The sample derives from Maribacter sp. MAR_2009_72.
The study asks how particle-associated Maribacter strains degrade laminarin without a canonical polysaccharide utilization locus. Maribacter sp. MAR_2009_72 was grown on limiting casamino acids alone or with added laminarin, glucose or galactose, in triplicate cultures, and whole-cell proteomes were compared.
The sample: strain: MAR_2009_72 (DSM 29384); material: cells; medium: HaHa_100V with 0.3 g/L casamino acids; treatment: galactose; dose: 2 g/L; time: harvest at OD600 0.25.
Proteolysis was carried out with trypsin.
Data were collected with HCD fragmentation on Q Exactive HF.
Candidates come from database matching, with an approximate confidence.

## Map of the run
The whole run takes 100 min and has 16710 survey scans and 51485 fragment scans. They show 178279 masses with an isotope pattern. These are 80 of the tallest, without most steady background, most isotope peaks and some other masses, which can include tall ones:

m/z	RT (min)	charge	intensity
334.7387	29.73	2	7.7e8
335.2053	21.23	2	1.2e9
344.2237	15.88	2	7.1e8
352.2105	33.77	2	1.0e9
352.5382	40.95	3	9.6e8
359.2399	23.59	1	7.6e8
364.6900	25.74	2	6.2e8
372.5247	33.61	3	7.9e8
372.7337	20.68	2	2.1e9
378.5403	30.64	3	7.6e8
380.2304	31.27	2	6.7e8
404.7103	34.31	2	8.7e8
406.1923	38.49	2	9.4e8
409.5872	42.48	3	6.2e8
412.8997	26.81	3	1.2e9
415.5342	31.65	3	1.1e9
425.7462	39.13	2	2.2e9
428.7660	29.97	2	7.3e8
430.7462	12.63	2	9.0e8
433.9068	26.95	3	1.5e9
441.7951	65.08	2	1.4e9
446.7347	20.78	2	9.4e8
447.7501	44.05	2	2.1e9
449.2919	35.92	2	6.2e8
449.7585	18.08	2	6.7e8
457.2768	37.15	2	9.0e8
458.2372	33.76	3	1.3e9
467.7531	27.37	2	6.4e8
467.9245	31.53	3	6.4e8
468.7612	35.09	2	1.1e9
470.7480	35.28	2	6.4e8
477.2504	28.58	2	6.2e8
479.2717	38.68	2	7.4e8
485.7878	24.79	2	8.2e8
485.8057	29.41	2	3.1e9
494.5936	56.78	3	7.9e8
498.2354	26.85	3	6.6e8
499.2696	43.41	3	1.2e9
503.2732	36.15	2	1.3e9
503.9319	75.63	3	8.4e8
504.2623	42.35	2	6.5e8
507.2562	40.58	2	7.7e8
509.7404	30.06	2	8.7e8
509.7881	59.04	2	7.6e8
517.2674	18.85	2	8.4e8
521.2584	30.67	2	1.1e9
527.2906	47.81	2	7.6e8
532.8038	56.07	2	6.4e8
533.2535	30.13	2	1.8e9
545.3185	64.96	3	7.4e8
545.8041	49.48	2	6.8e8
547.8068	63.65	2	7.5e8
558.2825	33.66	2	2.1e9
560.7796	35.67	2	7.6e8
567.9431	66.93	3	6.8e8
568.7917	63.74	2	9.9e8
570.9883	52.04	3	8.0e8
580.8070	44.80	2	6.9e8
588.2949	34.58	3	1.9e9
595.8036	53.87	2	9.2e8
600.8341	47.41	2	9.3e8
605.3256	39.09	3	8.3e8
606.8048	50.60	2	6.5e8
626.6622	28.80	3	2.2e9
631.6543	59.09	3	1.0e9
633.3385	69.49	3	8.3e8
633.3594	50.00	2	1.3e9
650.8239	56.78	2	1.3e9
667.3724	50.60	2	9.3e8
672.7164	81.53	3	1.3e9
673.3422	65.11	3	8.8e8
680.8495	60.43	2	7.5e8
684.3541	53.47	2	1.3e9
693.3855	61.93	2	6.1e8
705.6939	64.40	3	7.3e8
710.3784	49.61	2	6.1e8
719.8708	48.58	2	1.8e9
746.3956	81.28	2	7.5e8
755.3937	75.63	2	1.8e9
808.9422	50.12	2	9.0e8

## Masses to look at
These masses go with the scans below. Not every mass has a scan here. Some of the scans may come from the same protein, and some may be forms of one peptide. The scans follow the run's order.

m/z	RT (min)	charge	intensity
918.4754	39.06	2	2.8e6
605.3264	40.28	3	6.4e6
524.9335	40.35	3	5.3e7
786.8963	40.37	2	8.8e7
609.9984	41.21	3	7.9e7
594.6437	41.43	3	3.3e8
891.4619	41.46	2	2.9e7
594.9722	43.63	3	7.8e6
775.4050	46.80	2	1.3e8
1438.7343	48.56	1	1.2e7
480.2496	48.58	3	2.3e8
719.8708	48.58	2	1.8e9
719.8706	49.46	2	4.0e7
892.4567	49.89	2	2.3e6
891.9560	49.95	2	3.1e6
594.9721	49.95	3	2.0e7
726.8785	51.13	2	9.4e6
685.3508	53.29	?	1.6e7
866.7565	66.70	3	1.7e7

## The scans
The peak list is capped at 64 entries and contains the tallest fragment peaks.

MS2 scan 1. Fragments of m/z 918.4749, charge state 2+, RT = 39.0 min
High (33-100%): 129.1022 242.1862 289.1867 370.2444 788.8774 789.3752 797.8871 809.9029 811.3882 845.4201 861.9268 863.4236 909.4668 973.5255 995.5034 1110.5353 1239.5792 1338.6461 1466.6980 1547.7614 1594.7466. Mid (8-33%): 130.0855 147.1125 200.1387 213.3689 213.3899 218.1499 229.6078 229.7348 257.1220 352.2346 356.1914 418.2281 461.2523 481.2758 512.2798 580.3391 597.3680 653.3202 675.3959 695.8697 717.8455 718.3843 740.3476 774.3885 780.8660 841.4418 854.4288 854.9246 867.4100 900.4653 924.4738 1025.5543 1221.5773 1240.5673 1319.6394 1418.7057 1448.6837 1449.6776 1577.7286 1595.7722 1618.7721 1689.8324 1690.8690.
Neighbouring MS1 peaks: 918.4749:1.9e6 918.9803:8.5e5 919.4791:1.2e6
Possible identities: unidentified

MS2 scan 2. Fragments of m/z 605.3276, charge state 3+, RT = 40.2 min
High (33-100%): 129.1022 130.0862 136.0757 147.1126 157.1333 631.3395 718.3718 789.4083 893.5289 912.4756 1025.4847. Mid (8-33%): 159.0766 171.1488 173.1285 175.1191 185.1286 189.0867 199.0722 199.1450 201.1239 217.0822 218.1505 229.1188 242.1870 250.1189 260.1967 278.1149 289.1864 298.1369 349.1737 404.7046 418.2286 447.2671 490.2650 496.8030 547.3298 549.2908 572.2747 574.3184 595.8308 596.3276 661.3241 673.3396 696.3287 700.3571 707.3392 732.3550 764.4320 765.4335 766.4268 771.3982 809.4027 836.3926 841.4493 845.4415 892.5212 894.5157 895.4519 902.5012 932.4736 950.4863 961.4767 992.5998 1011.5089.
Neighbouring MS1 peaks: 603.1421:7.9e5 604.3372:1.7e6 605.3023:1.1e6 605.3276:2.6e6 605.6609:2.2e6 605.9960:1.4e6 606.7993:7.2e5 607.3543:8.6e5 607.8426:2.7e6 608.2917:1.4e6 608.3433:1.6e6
Possible identities:
  LKQQVEDALASGGVEAAK, confident
Protein: Biopolymer transport protein ExbB (SAMN05192540_1707, A0A1H4MPF8, Maribacter dokdonensis)
Annotation:
- 147.1126: y1
- 218.1505: y2
- 289.1864: y3
- 418.2286: y4
- 574.3184: y6
- 631.3395: y7
- 718.3718: y8
- 789.4083: y9
- 902.5012: y10
- 242.1870: b2
- 912.4756: b8
- 129.1022: y1-H2O
- 130.0862: y1-NH3
- 201.1239: y2-NH3
- 700.3571: y8-H2O
- 771.3982: y9-H2O
- 895.4519: b8-NH3

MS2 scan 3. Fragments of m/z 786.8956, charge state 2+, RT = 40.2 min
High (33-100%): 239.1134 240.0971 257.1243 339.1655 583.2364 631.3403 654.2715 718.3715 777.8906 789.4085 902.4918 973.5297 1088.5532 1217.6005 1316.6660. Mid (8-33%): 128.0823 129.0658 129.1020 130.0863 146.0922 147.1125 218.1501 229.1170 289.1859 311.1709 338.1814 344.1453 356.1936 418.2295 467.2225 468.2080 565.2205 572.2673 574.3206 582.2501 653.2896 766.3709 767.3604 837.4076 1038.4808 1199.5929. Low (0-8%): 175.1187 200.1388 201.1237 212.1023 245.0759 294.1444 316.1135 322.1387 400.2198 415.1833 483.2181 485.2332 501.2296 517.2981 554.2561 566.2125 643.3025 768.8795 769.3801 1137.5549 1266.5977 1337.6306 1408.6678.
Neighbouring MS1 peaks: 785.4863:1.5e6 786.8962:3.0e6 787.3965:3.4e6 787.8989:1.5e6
Against scan 2, the neutral mass is about 241.18 Da lighter. Shared peaks include that scan's y2, y3, y4, y6, y7, y8, y9 and y10.
Possible identities:
  QQVEDALASGGVEAAK, confident
Protein: Biopolymer transport protein ExbB (SAMN05192540_1707, A0A1H4MPF8, Maribacter dokdonensis)
Annotation:
- 147.1125: y1
- 218.1501: y2
- 289.1859: y3
- 418.2295: y4
- 517.2981: y5
- 574.3206: y6
- 631.3403: y7
- 718.3715: y8
- 789.4085: y9
- 902.4918: y10
- 973.5297: y11
- 1088.5532: y12
- 1217.6005: y13
- 1316.6660: y14
- 257.1243: b2
- 356.1936: b3
- 485.2332: b4
- 129.1020: y1-H2O
- 130.0863: y1-NH3
- 200.1388: y2-H2O
- 201.1237: y2-NH3
- 400.2198: y4-H2O
- 1199.5929: y13-H2O
- 239.1134: b2-H2O
- 240.0971: b2-NH3
- 338.1814: b3-H2O
- 339.1655: b3-NH3
- 467.2225: b4-H2O
- 468.2080: b4-NH3
- 582.2501: b5-H2O
- 583.2364: b5-NH3
- 653.2896: b6-H2O
- 654.2715: b6-NH3
- 766.3709: b7-H2O
- 767.3604: b7-NH3
- 837.4076: b8-H2O
- 1038.4808: b11-H2O
- 1137.5549: b12-H2O
- 1266.5977: b13-H2O
- 1337.6306: b14-H2O
- 1408.6678: b15-H2O
- 777.8906: precursor-H2O^2
- 229.1170: internal VE
- 245.0759: internal ED
- 316.1135: internal EDA
- 344.1453: internal VED
- 415.1833: internal VEDA

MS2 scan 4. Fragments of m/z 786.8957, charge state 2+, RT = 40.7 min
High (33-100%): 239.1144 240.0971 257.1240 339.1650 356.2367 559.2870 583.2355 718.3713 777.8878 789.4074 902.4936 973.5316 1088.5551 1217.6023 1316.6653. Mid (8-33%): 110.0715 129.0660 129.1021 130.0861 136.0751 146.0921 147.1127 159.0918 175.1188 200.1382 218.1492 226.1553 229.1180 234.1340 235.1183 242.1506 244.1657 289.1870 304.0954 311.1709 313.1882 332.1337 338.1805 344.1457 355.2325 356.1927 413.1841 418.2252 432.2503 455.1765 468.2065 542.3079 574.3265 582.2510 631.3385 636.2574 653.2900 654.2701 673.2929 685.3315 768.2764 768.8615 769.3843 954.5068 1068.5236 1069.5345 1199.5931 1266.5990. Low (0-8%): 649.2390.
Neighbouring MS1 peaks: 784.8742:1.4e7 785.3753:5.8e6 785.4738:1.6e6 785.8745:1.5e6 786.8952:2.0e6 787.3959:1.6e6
Same precursor as scan 3. Shared peaks include scan 3's y7, y8, y9, y10, y11, y12, y13 and y14.
Possible identities:
  QQVEDALASGGVEAAK, confident
Protein: Biopolymer transport protein ExbB (SAMN05192540_1707, A0A1H4MPF8, Maribacter dokdonensis)
Annotation:
- 147.1127: y1
- 218.1492: y2
- 289.1870: y3
- 418.2252: y4
- 631.3385: y7
- 718.3713: y8
- 789.4074: y9
- 902.4936: y10
- 973.5316: y11
- 1088.5551: y12
- 1217.6023: y13
- 1316.6653: y14
- 257.1240: b2
- 356.1927: b3
- 129.1021: y1-H2O
- 130.0861: y1-NH3
- 200.1382: y2-H2O
- 1199.5931: y13-H2O
- 239.1144: b2-H2O
- 240.0971: b2-NH3
- 338.1805: b3-H2O
- 339.1650: b3-NH3
- 468.2065: b4-NH3
- 582.2510: b5-H2O
- 583.2355: b5-NH3
- 653.2900: b6-H2O
- 654.2701: b6-NH3
- 1266.5990: b13-H2O
- 777.8878: precursor-H2O^2
- 229.1180: internal VE
- 344.1457: internal VED

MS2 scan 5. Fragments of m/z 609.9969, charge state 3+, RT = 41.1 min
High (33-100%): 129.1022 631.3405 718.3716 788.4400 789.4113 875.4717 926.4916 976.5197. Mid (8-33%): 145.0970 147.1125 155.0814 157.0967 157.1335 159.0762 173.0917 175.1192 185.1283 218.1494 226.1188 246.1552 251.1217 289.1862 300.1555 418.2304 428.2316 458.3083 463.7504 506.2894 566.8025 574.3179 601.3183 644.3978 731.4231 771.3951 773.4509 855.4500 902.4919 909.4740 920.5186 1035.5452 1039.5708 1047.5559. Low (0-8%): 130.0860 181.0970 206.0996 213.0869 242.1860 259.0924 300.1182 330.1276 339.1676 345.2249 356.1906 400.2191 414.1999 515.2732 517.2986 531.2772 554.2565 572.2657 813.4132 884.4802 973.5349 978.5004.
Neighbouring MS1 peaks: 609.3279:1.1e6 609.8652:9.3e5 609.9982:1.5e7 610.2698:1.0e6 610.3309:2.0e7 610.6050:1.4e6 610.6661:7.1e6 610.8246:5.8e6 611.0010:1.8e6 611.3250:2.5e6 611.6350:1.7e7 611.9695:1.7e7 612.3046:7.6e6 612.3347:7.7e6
Against scan 2, this peptide measures about 14.01 Da heavier. The peaks in common include that scan's y2, y3, y4, y6, y7, y8, y9 and y10. Shifted by that mass: scan 2's b8 to 926.4916.
Possible identities:
  LKQQVE(+14.02)DALASGGVEAAK, leaning
  LKQQVED(+14.02)ALASGGVEAAK, doubtful
The peaks do not settle the modification site.
Protein: Biopolymer transport protein ExbB (SAMN05192540_1707, A0A1H4MPF8, Maribacter dokdonensis)
Annotation (top candidate):
- 147.1125: y1
- 218.1494: y2
- 289.1862: y3
- 145.0970: y3^2
- 418.2304: y4
- 517.2986: y5
- 574.3179: y6
- 631.3405: y7
- 718.3716: y8
- 789.4113: y9
- 902.4919: y10
- 973.5349: y11
- 242.1860: b2
- 855.4500: b7
- 428.2316: b7^2
- 926.4916: b8
- 463.7504: b8^2
- 1039.5708: b9
- 129.1022: y1-H2O
- 130.0860: y1-NH3
- 400.2191: y4-H2O
- 771.3951: y9-H2O
- 884.4802: y10-H2O
- 909.4740: b8-NH3
- 157.0967: internal GV
- 157.1335: internal AL-CO
- 159.0762: internal AS
- 185.1283: internal AL
- 259.0924: internal E(+14.02)D
- 300.1555: internal DAL
- 330.1276: internal E(+14.02)DA
- 356.1906: internal QQV

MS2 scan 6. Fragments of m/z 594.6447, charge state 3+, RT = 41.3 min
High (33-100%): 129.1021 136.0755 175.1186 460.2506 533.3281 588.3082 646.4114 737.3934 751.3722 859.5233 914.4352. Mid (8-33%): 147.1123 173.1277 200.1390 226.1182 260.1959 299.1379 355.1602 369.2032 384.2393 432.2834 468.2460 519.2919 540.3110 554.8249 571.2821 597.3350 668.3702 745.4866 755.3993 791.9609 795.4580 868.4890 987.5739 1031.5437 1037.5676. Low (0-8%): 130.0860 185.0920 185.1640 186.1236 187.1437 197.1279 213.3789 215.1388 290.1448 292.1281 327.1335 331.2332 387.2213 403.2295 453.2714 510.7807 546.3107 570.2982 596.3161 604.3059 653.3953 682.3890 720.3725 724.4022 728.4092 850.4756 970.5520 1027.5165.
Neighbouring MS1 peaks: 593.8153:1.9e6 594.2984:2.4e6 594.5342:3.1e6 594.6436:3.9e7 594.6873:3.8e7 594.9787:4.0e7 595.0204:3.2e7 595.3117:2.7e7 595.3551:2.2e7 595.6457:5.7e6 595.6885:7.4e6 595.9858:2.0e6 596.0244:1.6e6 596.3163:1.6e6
Possible identities:
  NTKGPVASIYYQGLDR, confident
Protein: Biopolymer transport protein ExbB (SAMN05192540_1707, A0A1H4MPF8, Maribacter dokdonensis)
Annotation:
- 175.1186: y1
- 290.1448: y2
- 403.2295: y3
- 460.2506: y4
- 588.3082: y5
- 751.3722: y6
- 914.4352: y7
- 1027.5165: y8
- 597.3350: b6
- 668.3702: b7
- 755.3993: b8
- 868.4890: b9
- 1031.5437: b10
- 570.2982: y5-H2O
- 571.2821: y5-NH3
- 737.3934: b8-H2O
- 369.2032: b8-H2O^2
- 850.4756: b9-H2O
- 186.1236: internal KG
- 197.1279: internal PV
- 292.1281: internal YQ
- 299.1379: internal YY-CO
- 327.1335: internal YY
- 136.0755: imm Y
Probably co-isolated: AKKPQELQNVLTTALK/3 at m/z 594.69, with y1 147.1123, b2 200.1390, y2 260.1959, y3 331.2332, y4 432.2834, y5 533.3281, y6 646.4114, b6 682.3890, y8 859.5233, b9 1037.5676

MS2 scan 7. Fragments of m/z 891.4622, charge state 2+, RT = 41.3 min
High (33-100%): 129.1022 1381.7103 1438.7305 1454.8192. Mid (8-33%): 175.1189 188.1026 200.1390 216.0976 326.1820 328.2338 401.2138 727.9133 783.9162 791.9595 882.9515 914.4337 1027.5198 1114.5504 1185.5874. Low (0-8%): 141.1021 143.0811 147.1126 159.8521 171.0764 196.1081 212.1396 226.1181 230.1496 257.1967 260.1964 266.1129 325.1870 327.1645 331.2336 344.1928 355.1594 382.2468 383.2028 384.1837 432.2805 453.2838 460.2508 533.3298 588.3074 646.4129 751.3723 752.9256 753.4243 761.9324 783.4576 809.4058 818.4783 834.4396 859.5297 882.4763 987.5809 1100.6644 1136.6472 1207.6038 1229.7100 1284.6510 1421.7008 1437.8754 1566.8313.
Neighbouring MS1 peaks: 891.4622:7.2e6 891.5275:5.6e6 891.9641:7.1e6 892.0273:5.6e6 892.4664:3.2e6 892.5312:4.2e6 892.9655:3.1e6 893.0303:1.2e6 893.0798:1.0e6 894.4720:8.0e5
Same neutral mass as scan 6, at another charge and at about the same time. Shared peaks include that scan's y1, y4, y5, y6, y7 and y8.
Possible identities:
  NTKGPVASIYYQGLDR, confident
Protein: Biopolymer transport protein ExbB (SAMN05192540_1707, A0A1H4MPF8, Maribacter dokdonensis)
Annotation:
- 175.1189: y1
- 460.2508: y4
- 588.3074: y5
- 751.3723: y6
- 914.4337: y7
- 1027.5198: y8
- 1114.5504: y9
- 1185.5874: y10
- 1284.6510: y11
- 1381.7103: y12
- 1438.7305: y13
- 1566.8313: y14
- 783.9162: y14^2
- 834.4396: y15^2
- 216.0976: b2
- 344.1928: b3
- 401.2138: b4
- 1421.7008: y13-NH3
- 326.1820: b3-H2O
- 327.1645: b3-NH3
- 383.2028: b4-H2O
- 384.1837: b4-NH3
- 188.1026: a2
- 882.9515: precursor-NH3^2
- 212.1396: internal TK-H2O
- 230.1496: internal TK
- 325.1870: internal GPVA
- 382.2468: internal KGPV
Probably co-isolated: AKKPQELQNVLTTALK/2 at m/z 891.53, with y1 147.1126, b2 200.1390, y2 260.1964, b3 328.2338, y3 331.2336, y4 432.2805, y5 533.3298, y6 646.4129, y9 987.5809, y10 1100.6644, b10 1136.6472, y11 1229.7100, y13 1454.8192

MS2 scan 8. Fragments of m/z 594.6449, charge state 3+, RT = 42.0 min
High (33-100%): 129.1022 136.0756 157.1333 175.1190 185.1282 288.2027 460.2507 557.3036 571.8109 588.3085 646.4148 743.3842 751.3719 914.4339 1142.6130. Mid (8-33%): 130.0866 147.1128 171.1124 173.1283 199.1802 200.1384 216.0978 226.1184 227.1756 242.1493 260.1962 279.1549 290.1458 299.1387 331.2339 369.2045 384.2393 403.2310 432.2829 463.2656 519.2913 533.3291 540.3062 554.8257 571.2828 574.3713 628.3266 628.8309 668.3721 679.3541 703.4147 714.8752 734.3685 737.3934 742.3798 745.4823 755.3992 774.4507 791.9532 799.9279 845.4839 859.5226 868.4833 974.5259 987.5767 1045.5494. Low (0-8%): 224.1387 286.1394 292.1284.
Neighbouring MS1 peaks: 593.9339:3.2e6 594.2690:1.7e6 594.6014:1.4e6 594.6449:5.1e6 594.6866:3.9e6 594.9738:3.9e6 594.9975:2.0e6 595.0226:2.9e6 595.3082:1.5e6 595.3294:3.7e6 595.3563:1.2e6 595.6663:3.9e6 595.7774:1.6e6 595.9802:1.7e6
Same precursor as scan 6. Shared peaks include that scan's b9, y1, y2, y3, y4, y5, y6 and y7.
Possible identities:
  NTKGPVASIYYQGLDR, confident
Protein: Biopolymer transport protein ExbB (SAMN05192540_1707, A0A1H4MPF8, Maribacter dokdonensis)
Annotation:
- 175.1190: y1
- 290.1458: y2
- 403.2310: y3
- 460.2507: y4
- 588.3085: y5
- 751.3719: y6
- 914.4339: y7
- 216.0978: b2
- 668.3721: b7
- 755.3992: b8
- 868.4833: b9
- 571.2828: y5-NH3
- 737.3934: b8-H2O
- 369.2045: b8-H2O^2
- 286.1394: internal GLD
- 136.0756: imm Y
Probably co-isolated: AKKPQELQNVLTTALK/3 at m/z 594.69, with y1 147.1128, b2 200.1384, y2 260.1962, y3 331.2339, y4 432.2829, y5 533.3291, y6 646.4148, y7 745.4823, y8 859.5226, y9 987.5767

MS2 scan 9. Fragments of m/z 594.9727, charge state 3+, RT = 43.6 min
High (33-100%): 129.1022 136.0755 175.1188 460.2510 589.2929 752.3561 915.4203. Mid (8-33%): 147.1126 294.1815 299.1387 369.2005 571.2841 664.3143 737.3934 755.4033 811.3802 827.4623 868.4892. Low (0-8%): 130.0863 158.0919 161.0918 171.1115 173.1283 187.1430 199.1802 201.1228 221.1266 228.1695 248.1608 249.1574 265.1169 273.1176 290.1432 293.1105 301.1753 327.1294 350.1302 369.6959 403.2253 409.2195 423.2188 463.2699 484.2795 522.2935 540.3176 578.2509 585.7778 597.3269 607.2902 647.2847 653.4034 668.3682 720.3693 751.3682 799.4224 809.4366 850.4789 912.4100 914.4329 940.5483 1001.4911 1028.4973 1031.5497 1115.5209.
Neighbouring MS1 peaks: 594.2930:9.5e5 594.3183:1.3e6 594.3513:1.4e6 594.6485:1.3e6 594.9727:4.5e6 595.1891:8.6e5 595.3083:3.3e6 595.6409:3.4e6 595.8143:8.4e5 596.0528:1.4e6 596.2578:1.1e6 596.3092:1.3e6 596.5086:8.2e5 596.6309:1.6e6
Against scan 8, the neutral mass is about 0.98 Da heavier. Shared peaks include that scan's b7, b8, b9, y1, y2, y3 and y4. Shifted by that mass: scan 8's y5 to 589.2929, y6 to 752.3561, y7 to 915.4203.
Possible identities:
  NTKGPVASIYYQ(+0.98)GLDR, confident
Protein: Biopolymer transport protein ExbB (SAMN05192540_1707, A0A1H4MPF8, Maribacter dokdonensis)
Annotation:
- 175.1188: y1
- 290.1432: y2
- 403.2253: y3
- 460.2510: y4
- 589.2929: y5
- 752.3561: y6
- 915.4203: y7
- 1028.4973: y8
- 1115.5209: y9
- 720.3693: y13^2
- 597.3269: b6
- 668.3682: b7
- 755.4033: b8
- 868.4892: b9
- 1031.5497: b10
- 158.0919: y1-NH3
- 273.1176: y2-NH3
- 571.2841: y5-H2O
- 737.3934: b8-H2O
- 369.2005: b8-H2O^2
- 369.6959: b8-NH3^2
- 850.4789: b9-H2O
- 171.1115: internal VA
- 173.1283: internal SI-CO
- 201.1228: internal SI
- 265.1169: internal YQ(+0.98)-CO
- 293.1105: internal YQ(+0.98)
- 136.0755: imm Y

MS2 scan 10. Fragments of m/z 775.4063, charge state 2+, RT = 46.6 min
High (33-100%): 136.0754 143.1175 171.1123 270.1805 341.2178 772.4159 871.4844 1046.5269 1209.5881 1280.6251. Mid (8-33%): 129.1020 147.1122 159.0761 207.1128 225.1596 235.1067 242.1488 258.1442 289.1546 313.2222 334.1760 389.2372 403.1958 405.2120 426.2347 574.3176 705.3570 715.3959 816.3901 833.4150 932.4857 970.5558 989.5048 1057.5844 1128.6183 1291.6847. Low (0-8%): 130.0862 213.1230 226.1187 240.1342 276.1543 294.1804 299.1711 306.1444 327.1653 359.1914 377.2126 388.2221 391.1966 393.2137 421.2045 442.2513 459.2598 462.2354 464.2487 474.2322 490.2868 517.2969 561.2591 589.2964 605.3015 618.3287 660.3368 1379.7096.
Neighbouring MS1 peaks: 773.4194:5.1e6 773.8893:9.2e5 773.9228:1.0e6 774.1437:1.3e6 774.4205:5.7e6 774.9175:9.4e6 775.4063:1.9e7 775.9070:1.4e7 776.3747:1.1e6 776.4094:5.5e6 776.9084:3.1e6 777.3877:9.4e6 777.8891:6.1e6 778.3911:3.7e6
Possible identities:
  AVVAYGGVQMGQLEK, confident
Protein: Biopolymer transport protein ExbB (SAMN05192540_1707, A0A1H4MPF8, Maribacter dokdonensis)
Annotation:
- 147.1122: y1
- 276.1543: y2
- 389.2372: y3
- 517.2969: y4
- 574.3176: y5
- 705.3570: y6
- 833.4150: y7
- 932.4857: y8
- 989.5048: y9
- 1046.5269: y10
- 1209.5881: y11
- 605.3015: y11^2
- 1280.6251: y12
- 171.1123: b2
- 270.1805: b3
- 341.2178: b4
- 618.3287: b7
- 129.1020: y1-H2O
- 130.0862: y1-NH3
- 258.1442: y2-H2O
- 816.3901: y7-NH3
- 143.1175: a2
- 313.2222: a4
- 207.1128: internal AY-CO
- 235.1067: internal AY
- 242.1488: internal QL
- 299.1711: internal GQL
- 334.1760: internal VAY
- 391.1966: internal VAYG
- 136.0754: imm Y
Probably co-isolated: TGVYASVVGPQLETK/2 at m/z 774.92, with b2 159.0761, b4 421.2045, y4 490.2868, y6 715.3959, y7 772.4159, y8 871.4844, y9 970.5558, y10 1057.5844, y11 1128.6183, y12 1291.6847

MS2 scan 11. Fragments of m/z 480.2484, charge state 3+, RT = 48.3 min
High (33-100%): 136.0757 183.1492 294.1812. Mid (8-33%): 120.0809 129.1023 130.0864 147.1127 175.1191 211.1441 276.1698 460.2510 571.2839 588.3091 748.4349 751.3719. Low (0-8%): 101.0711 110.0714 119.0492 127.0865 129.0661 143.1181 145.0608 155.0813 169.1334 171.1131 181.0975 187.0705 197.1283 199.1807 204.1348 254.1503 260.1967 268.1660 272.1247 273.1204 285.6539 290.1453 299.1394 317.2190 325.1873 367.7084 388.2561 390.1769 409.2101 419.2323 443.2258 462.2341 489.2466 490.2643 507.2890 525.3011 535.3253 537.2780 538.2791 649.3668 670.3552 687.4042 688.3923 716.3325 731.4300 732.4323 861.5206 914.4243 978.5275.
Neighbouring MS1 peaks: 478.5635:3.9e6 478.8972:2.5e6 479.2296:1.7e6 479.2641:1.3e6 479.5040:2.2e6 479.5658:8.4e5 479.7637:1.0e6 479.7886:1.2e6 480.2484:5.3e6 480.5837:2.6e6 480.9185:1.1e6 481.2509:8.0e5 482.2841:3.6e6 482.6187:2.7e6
Relative to scan 7, this peptide measures about 343.19 Da lighter. The peaks in common include that scan's y1, y4, y5 and y6.
Possible identities:
  GPVASIYYQGLDR, confident
Protein: Biopolymer transport protein ExbB (SAMN05192540_1707, A0A1H4MPF8, Maribacter dokdonensis)
Annotation:
- 175.1191: y1
- 290.1453: y2
- 460.2510: y4
- 588.3091: y5
- 751.3719: y6
- 155.0813: b2
- 254.1503: b3
- 325.1873: b4
- 525.3011: b6
- 273.1204: y2-NH3
- 443.2258: y4-NH3
- 571.2839: y5-NH3
- 285.6539: y5-H2O^2
- 507.2890: b6-H2O
- 670.3552: b7-H2O
- 127.0865: a2
- 268.1660: internal PVA
- 462.2341: internal YQGL
- 101.0711: imm Q
- 136.0757: imm Y

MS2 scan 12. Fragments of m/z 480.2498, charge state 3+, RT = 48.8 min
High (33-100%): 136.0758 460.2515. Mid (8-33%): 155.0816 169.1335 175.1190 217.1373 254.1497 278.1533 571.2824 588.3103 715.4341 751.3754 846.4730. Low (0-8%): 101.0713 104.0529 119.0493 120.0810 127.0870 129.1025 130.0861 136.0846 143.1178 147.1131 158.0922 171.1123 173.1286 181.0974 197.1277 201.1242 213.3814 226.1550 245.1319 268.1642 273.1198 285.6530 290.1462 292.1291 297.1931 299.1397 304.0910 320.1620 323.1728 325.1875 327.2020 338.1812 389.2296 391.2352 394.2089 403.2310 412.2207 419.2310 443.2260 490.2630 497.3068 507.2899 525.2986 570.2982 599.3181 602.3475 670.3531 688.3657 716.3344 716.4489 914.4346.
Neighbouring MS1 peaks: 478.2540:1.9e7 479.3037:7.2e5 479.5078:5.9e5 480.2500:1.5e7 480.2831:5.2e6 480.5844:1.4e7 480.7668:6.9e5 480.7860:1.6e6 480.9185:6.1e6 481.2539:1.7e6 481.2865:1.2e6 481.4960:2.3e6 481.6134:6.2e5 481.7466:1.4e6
The same precursor as scan 11. Recurring here: that scan's b3, b4, b6, y1, y2, y4, y5 and y6.
Possible identities:
  GPVASIYYQGLDR, confident
Protein: Biopolymer transport protein ExbB (SAMN05192540_1707, A0A1H4MPF8, Maribacter dokdonensis)
Annotation:
- 175.1190: y1
- 290.1462: y2
- 403.2310: y3
- 460.2515: y4
- 588.3103: y5
- 751.3754: y6
- 914.4346: y7
- 155.0816: b2
- 254.1497: b3
- 325.1875: b4
- 412.2207: b5
- 525.2986: b6
- 688.3657: b7
- 158.0922: y1-NH3
- 273.1198: y2-NH3
- 443.2260: y4-NH3
- 570.2982: y5-H2O
- 571.2824: y5-NH3
- 285.6530: y5-H2O^2
- 394.2089: b5-H2O
- 507.2899: b6-H2O
- 670.3531: b7-H2O
- 127.0870: a2
- 226.1550: a3
- 297.1931: a4
- 497.3068: a6
- 143.1178: internal VA-CO
- 169.1335: internal PV-CO
- 171.1123: internal VA
- 173.1286: internal SI-CO
- 197.1277: internal PV
- 201.1242: internal SI
- 268.1642: internal PVA
- 292.1291: internal YQ
- 101.0713: imm Q
- 136.0758: imm Y

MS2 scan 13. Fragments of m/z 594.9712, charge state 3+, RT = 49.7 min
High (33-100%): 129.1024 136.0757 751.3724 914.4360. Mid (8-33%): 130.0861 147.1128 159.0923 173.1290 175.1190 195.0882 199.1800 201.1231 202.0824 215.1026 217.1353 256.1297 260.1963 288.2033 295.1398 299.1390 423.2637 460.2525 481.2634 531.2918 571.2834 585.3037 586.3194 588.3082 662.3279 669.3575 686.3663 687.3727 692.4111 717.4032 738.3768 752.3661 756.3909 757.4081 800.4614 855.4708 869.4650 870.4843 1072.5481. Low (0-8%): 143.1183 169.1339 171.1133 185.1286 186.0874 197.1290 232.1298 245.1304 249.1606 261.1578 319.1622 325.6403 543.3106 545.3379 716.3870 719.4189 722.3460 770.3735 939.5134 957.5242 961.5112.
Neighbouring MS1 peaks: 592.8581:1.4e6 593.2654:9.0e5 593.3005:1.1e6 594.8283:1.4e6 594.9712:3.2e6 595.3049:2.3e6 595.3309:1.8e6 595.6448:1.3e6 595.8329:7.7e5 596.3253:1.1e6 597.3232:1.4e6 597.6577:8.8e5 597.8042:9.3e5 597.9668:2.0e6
Compared with scan 8, this peptide measures about 0.98 Da heavier. Recurring here: that scan's y1, y4, y5, y6 and y7. Moved by the same mass: that scan's b7 to 669.3575, b8 to 756.3909, b9 to 869.4650.
Possible identities:
  N(+0.98)TKGPVASIYYQGLDR, fairly confident
Protein: Biopolymer transport protein ExbB (SAMN05192540_1707, A0A1H4MPF8, Maribacter dokdonensis)
Annotation:
- 175.1190: y1
- 460.2525: y4
- 588.3082: y5
- 751.3724: y6
- 914.4360: y7
- 669.3575: b7
- 756.3909: b8
- 869.4650: b9
- 662.3279: b12^2
- 571.2834: y5-NH3
- 738.3768: b8-H2O
- 136.0757: imm Y

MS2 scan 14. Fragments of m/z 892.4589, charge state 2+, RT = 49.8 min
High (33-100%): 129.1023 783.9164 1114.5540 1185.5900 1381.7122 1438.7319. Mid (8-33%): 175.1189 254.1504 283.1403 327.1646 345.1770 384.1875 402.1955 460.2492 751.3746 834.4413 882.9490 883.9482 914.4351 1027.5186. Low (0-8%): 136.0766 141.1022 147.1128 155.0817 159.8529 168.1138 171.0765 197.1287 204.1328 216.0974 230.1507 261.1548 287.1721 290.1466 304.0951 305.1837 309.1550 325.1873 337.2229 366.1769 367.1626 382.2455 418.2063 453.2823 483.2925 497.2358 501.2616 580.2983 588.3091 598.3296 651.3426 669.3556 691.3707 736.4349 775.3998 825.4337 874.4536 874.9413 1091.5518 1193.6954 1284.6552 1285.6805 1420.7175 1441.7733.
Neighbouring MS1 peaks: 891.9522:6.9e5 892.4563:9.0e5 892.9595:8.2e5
Possible identities:
  N(+0.98)TKGPVASIYYQGLDR as its M+1 isotope, fairly confident
Protein: Biopolymer transport protein ExbB (SAMN05192540_1707, A0A1H4MPF8, Maribacter dokdonensis)
Annotation:
- 175.1189: y1
- 290.1466: y2
- 460.2492: y4
- 588.3091: y5
- 751.3746: y6
- 914.4351: y7
- 1027.5186: y8
- 1114.5540: y9
- 1185.5900: y10
- 1284.6552: y11
- 1381.7122: y12
- 1438.7319: y13
- 783.9164: y14^2
- 834.4413: y15^2
- 345.1770: b3
- 402.1955: b4
- 669.3556: b7
- 1420.7175: y13-H2O
- 775.3998: y14-NH3^2
- 825.4337: y15-H2O^2
- 327.1646: b3-H2O
- 384.1875: b4-H2O
- 651.3426: b7-H2O
- 882.9490: precursor-H2O^2
- 155.0817: internal GP
- 197.1287: internal PV
- 230.1507: internal TK
- 254.1504: internal GPV
- 287.1721: internal TKG
- 325.1873: internal GPVA
- 382.2455: internal KGPV
- 136.0766: imm Y

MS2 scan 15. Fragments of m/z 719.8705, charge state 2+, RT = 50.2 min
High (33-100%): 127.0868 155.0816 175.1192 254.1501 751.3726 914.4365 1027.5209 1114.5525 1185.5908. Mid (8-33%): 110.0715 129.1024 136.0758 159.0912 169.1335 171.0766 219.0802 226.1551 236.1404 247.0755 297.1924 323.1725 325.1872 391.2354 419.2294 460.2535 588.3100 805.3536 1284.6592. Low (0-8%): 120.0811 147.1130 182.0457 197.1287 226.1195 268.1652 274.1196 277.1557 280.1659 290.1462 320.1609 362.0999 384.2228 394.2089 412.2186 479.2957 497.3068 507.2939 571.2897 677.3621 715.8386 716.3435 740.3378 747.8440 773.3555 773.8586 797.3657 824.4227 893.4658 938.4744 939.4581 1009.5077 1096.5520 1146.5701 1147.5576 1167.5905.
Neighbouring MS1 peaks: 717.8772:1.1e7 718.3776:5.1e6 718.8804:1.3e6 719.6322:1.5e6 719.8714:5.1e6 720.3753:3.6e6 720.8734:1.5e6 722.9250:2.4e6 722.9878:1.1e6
The same neutral mass as scan 12, at another charge. The peaks in common include scan 12's b4, b5, y1, y2, y4, y5, y6 and y7.
Possible identities:
  GPVASIYYQGLDR, confident
Protein: Biopolymer transport protein ExbB (SAMN05192540_1707, A0A1H4MPF8, Maribacter dokdonensis)
Annotation:
- 175.1192: y1
- 290.1462: y2
- 460.2535: y4
- 588.3100: y5
- 751.3726: y6
- 914.4365: y7
- 1027.5209: y8
- 1114.5525: y9
- 1185.5908: y10
- 1284.6592: y11
- 155.0816: b2
- 254.1501: b3
- 325.1872: b4
- 412.2186: b5
- 571.2897: y5-NH3
- 1009.5077: y8-H2O
- 1096.5520: y9-H2O
- 1167.5905: y10-H2O
- 236.1404: b3-H2O
- 394.2089: b5-H2O
- 507.2939: b6-H2O
- 127.0868: a2
- 226.1551: a3
- 297.1924: a4
- 384.2228: a5
- 169.1335: internal PV-CO
- 197.1287: internal PV
- 268.1652: internal PVA
- 277.1557: internal IY
- 136.0758: imm Y

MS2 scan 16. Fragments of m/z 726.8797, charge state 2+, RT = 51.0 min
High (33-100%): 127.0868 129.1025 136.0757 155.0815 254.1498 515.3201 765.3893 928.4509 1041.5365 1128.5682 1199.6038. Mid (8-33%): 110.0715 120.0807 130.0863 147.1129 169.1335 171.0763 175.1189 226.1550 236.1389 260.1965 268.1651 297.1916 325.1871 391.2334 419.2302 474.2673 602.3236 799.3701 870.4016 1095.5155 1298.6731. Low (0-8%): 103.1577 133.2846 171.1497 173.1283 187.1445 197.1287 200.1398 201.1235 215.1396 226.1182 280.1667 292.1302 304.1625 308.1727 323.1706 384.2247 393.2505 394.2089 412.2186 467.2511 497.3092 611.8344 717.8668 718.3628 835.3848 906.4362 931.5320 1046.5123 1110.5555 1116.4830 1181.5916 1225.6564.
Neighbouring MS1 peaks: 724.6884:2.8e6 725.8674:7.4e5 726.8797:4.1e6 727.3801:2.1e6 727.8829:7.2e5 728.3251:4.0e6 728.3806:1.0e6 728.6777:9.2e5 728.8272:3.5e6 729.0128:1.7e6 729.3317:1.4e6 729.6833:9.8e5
Possible identities: unassigned

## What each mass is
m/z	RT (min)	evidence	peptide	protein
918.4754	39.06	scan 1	unknown	-
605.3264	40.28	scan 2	LKQQVEDALASGGVEAAK	Biopolymer transport protein ExbB (A0A1H4MPF8)
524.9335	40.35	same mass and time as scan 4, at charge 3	QQVEDALASGGVEAAK	Biopolymer transport protein ExbB (A0A1H4MPF8)
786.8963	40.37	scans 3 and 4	QQVEDALASGGVEAAK	Biopolymer transport protein ExbB (A0A1H4MPF8)
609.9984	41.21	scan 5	LKQQVE(+14.02)DALASGGVEAAK (site uncertain)	Biopolymer transport protein ExbB (A0A1H4MPF8)
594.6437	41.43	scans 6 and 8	NTKGPVASIYYQGLDR	Biopolymer transport protein ExbB (A0A1H4MPF8)
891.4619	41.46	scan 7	NTKGPVASIYYQGLDR	Biopolymer transport protein ExbB (A0A1H4MPF8)
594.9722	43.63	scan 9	NTKGPVASIYYQ(+0.98)GLDR	Biopolymer transport protein ExbB (A0A1H4MPF8)
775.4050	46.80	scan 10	AVVAYGGVQMGQLEK	Biopolymer transport protein ExbB (A0A1H4MPF8)
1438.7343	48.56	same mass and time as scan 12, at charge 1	GPVASIYYQGLDR	Biopolymer transport protein ExbB (A0A1H4MPF8)
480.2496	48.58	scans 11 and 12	GPVASIYYQGLDR	Biopolymer transport protein ExbB (A0A1H4MPF8)
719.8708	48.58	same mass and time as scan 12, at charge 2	GPVASIYYQGLDR	Biopolymer transport protein ExbB (A0A1H4MPF8)
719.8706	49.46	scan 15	GPVASIYYQGLDR	Biopolymer transport protein ExbB (A0A1H4MPF8)
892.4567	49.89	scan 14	N(+0.98)TKGPVASIYYQGLDR as its M+1 isotope	Biopolymer transport protein ExbB (A0A1H4MPF8)
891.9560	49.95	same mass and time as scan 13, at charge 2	N(+0.98)TKGPVASIYYQGLDR	Biopolymer transport protein ExbB (A0A1H4MPF8)
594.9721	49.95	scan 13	N(+0.98)TKGPVASIYYQGLDR	Biopolymer transport protein ExbB (A0A1H4MPF8)
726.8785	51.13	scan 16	unknown	-
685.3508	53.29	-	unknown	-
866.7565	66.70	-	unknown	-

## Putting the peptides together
- Scans 2, 3, 4, 5, 6, 7, 8, 9, 10, 11, 12, 13, 14 and 15: 5 peptides of Biopolymer transport protein ExbB (SAMN05192540_1707, A0A1H4MPF8, Maribacter dokdonensis). These scans cover residues 90-107, 112-127 and 138-152 of its 249 residues.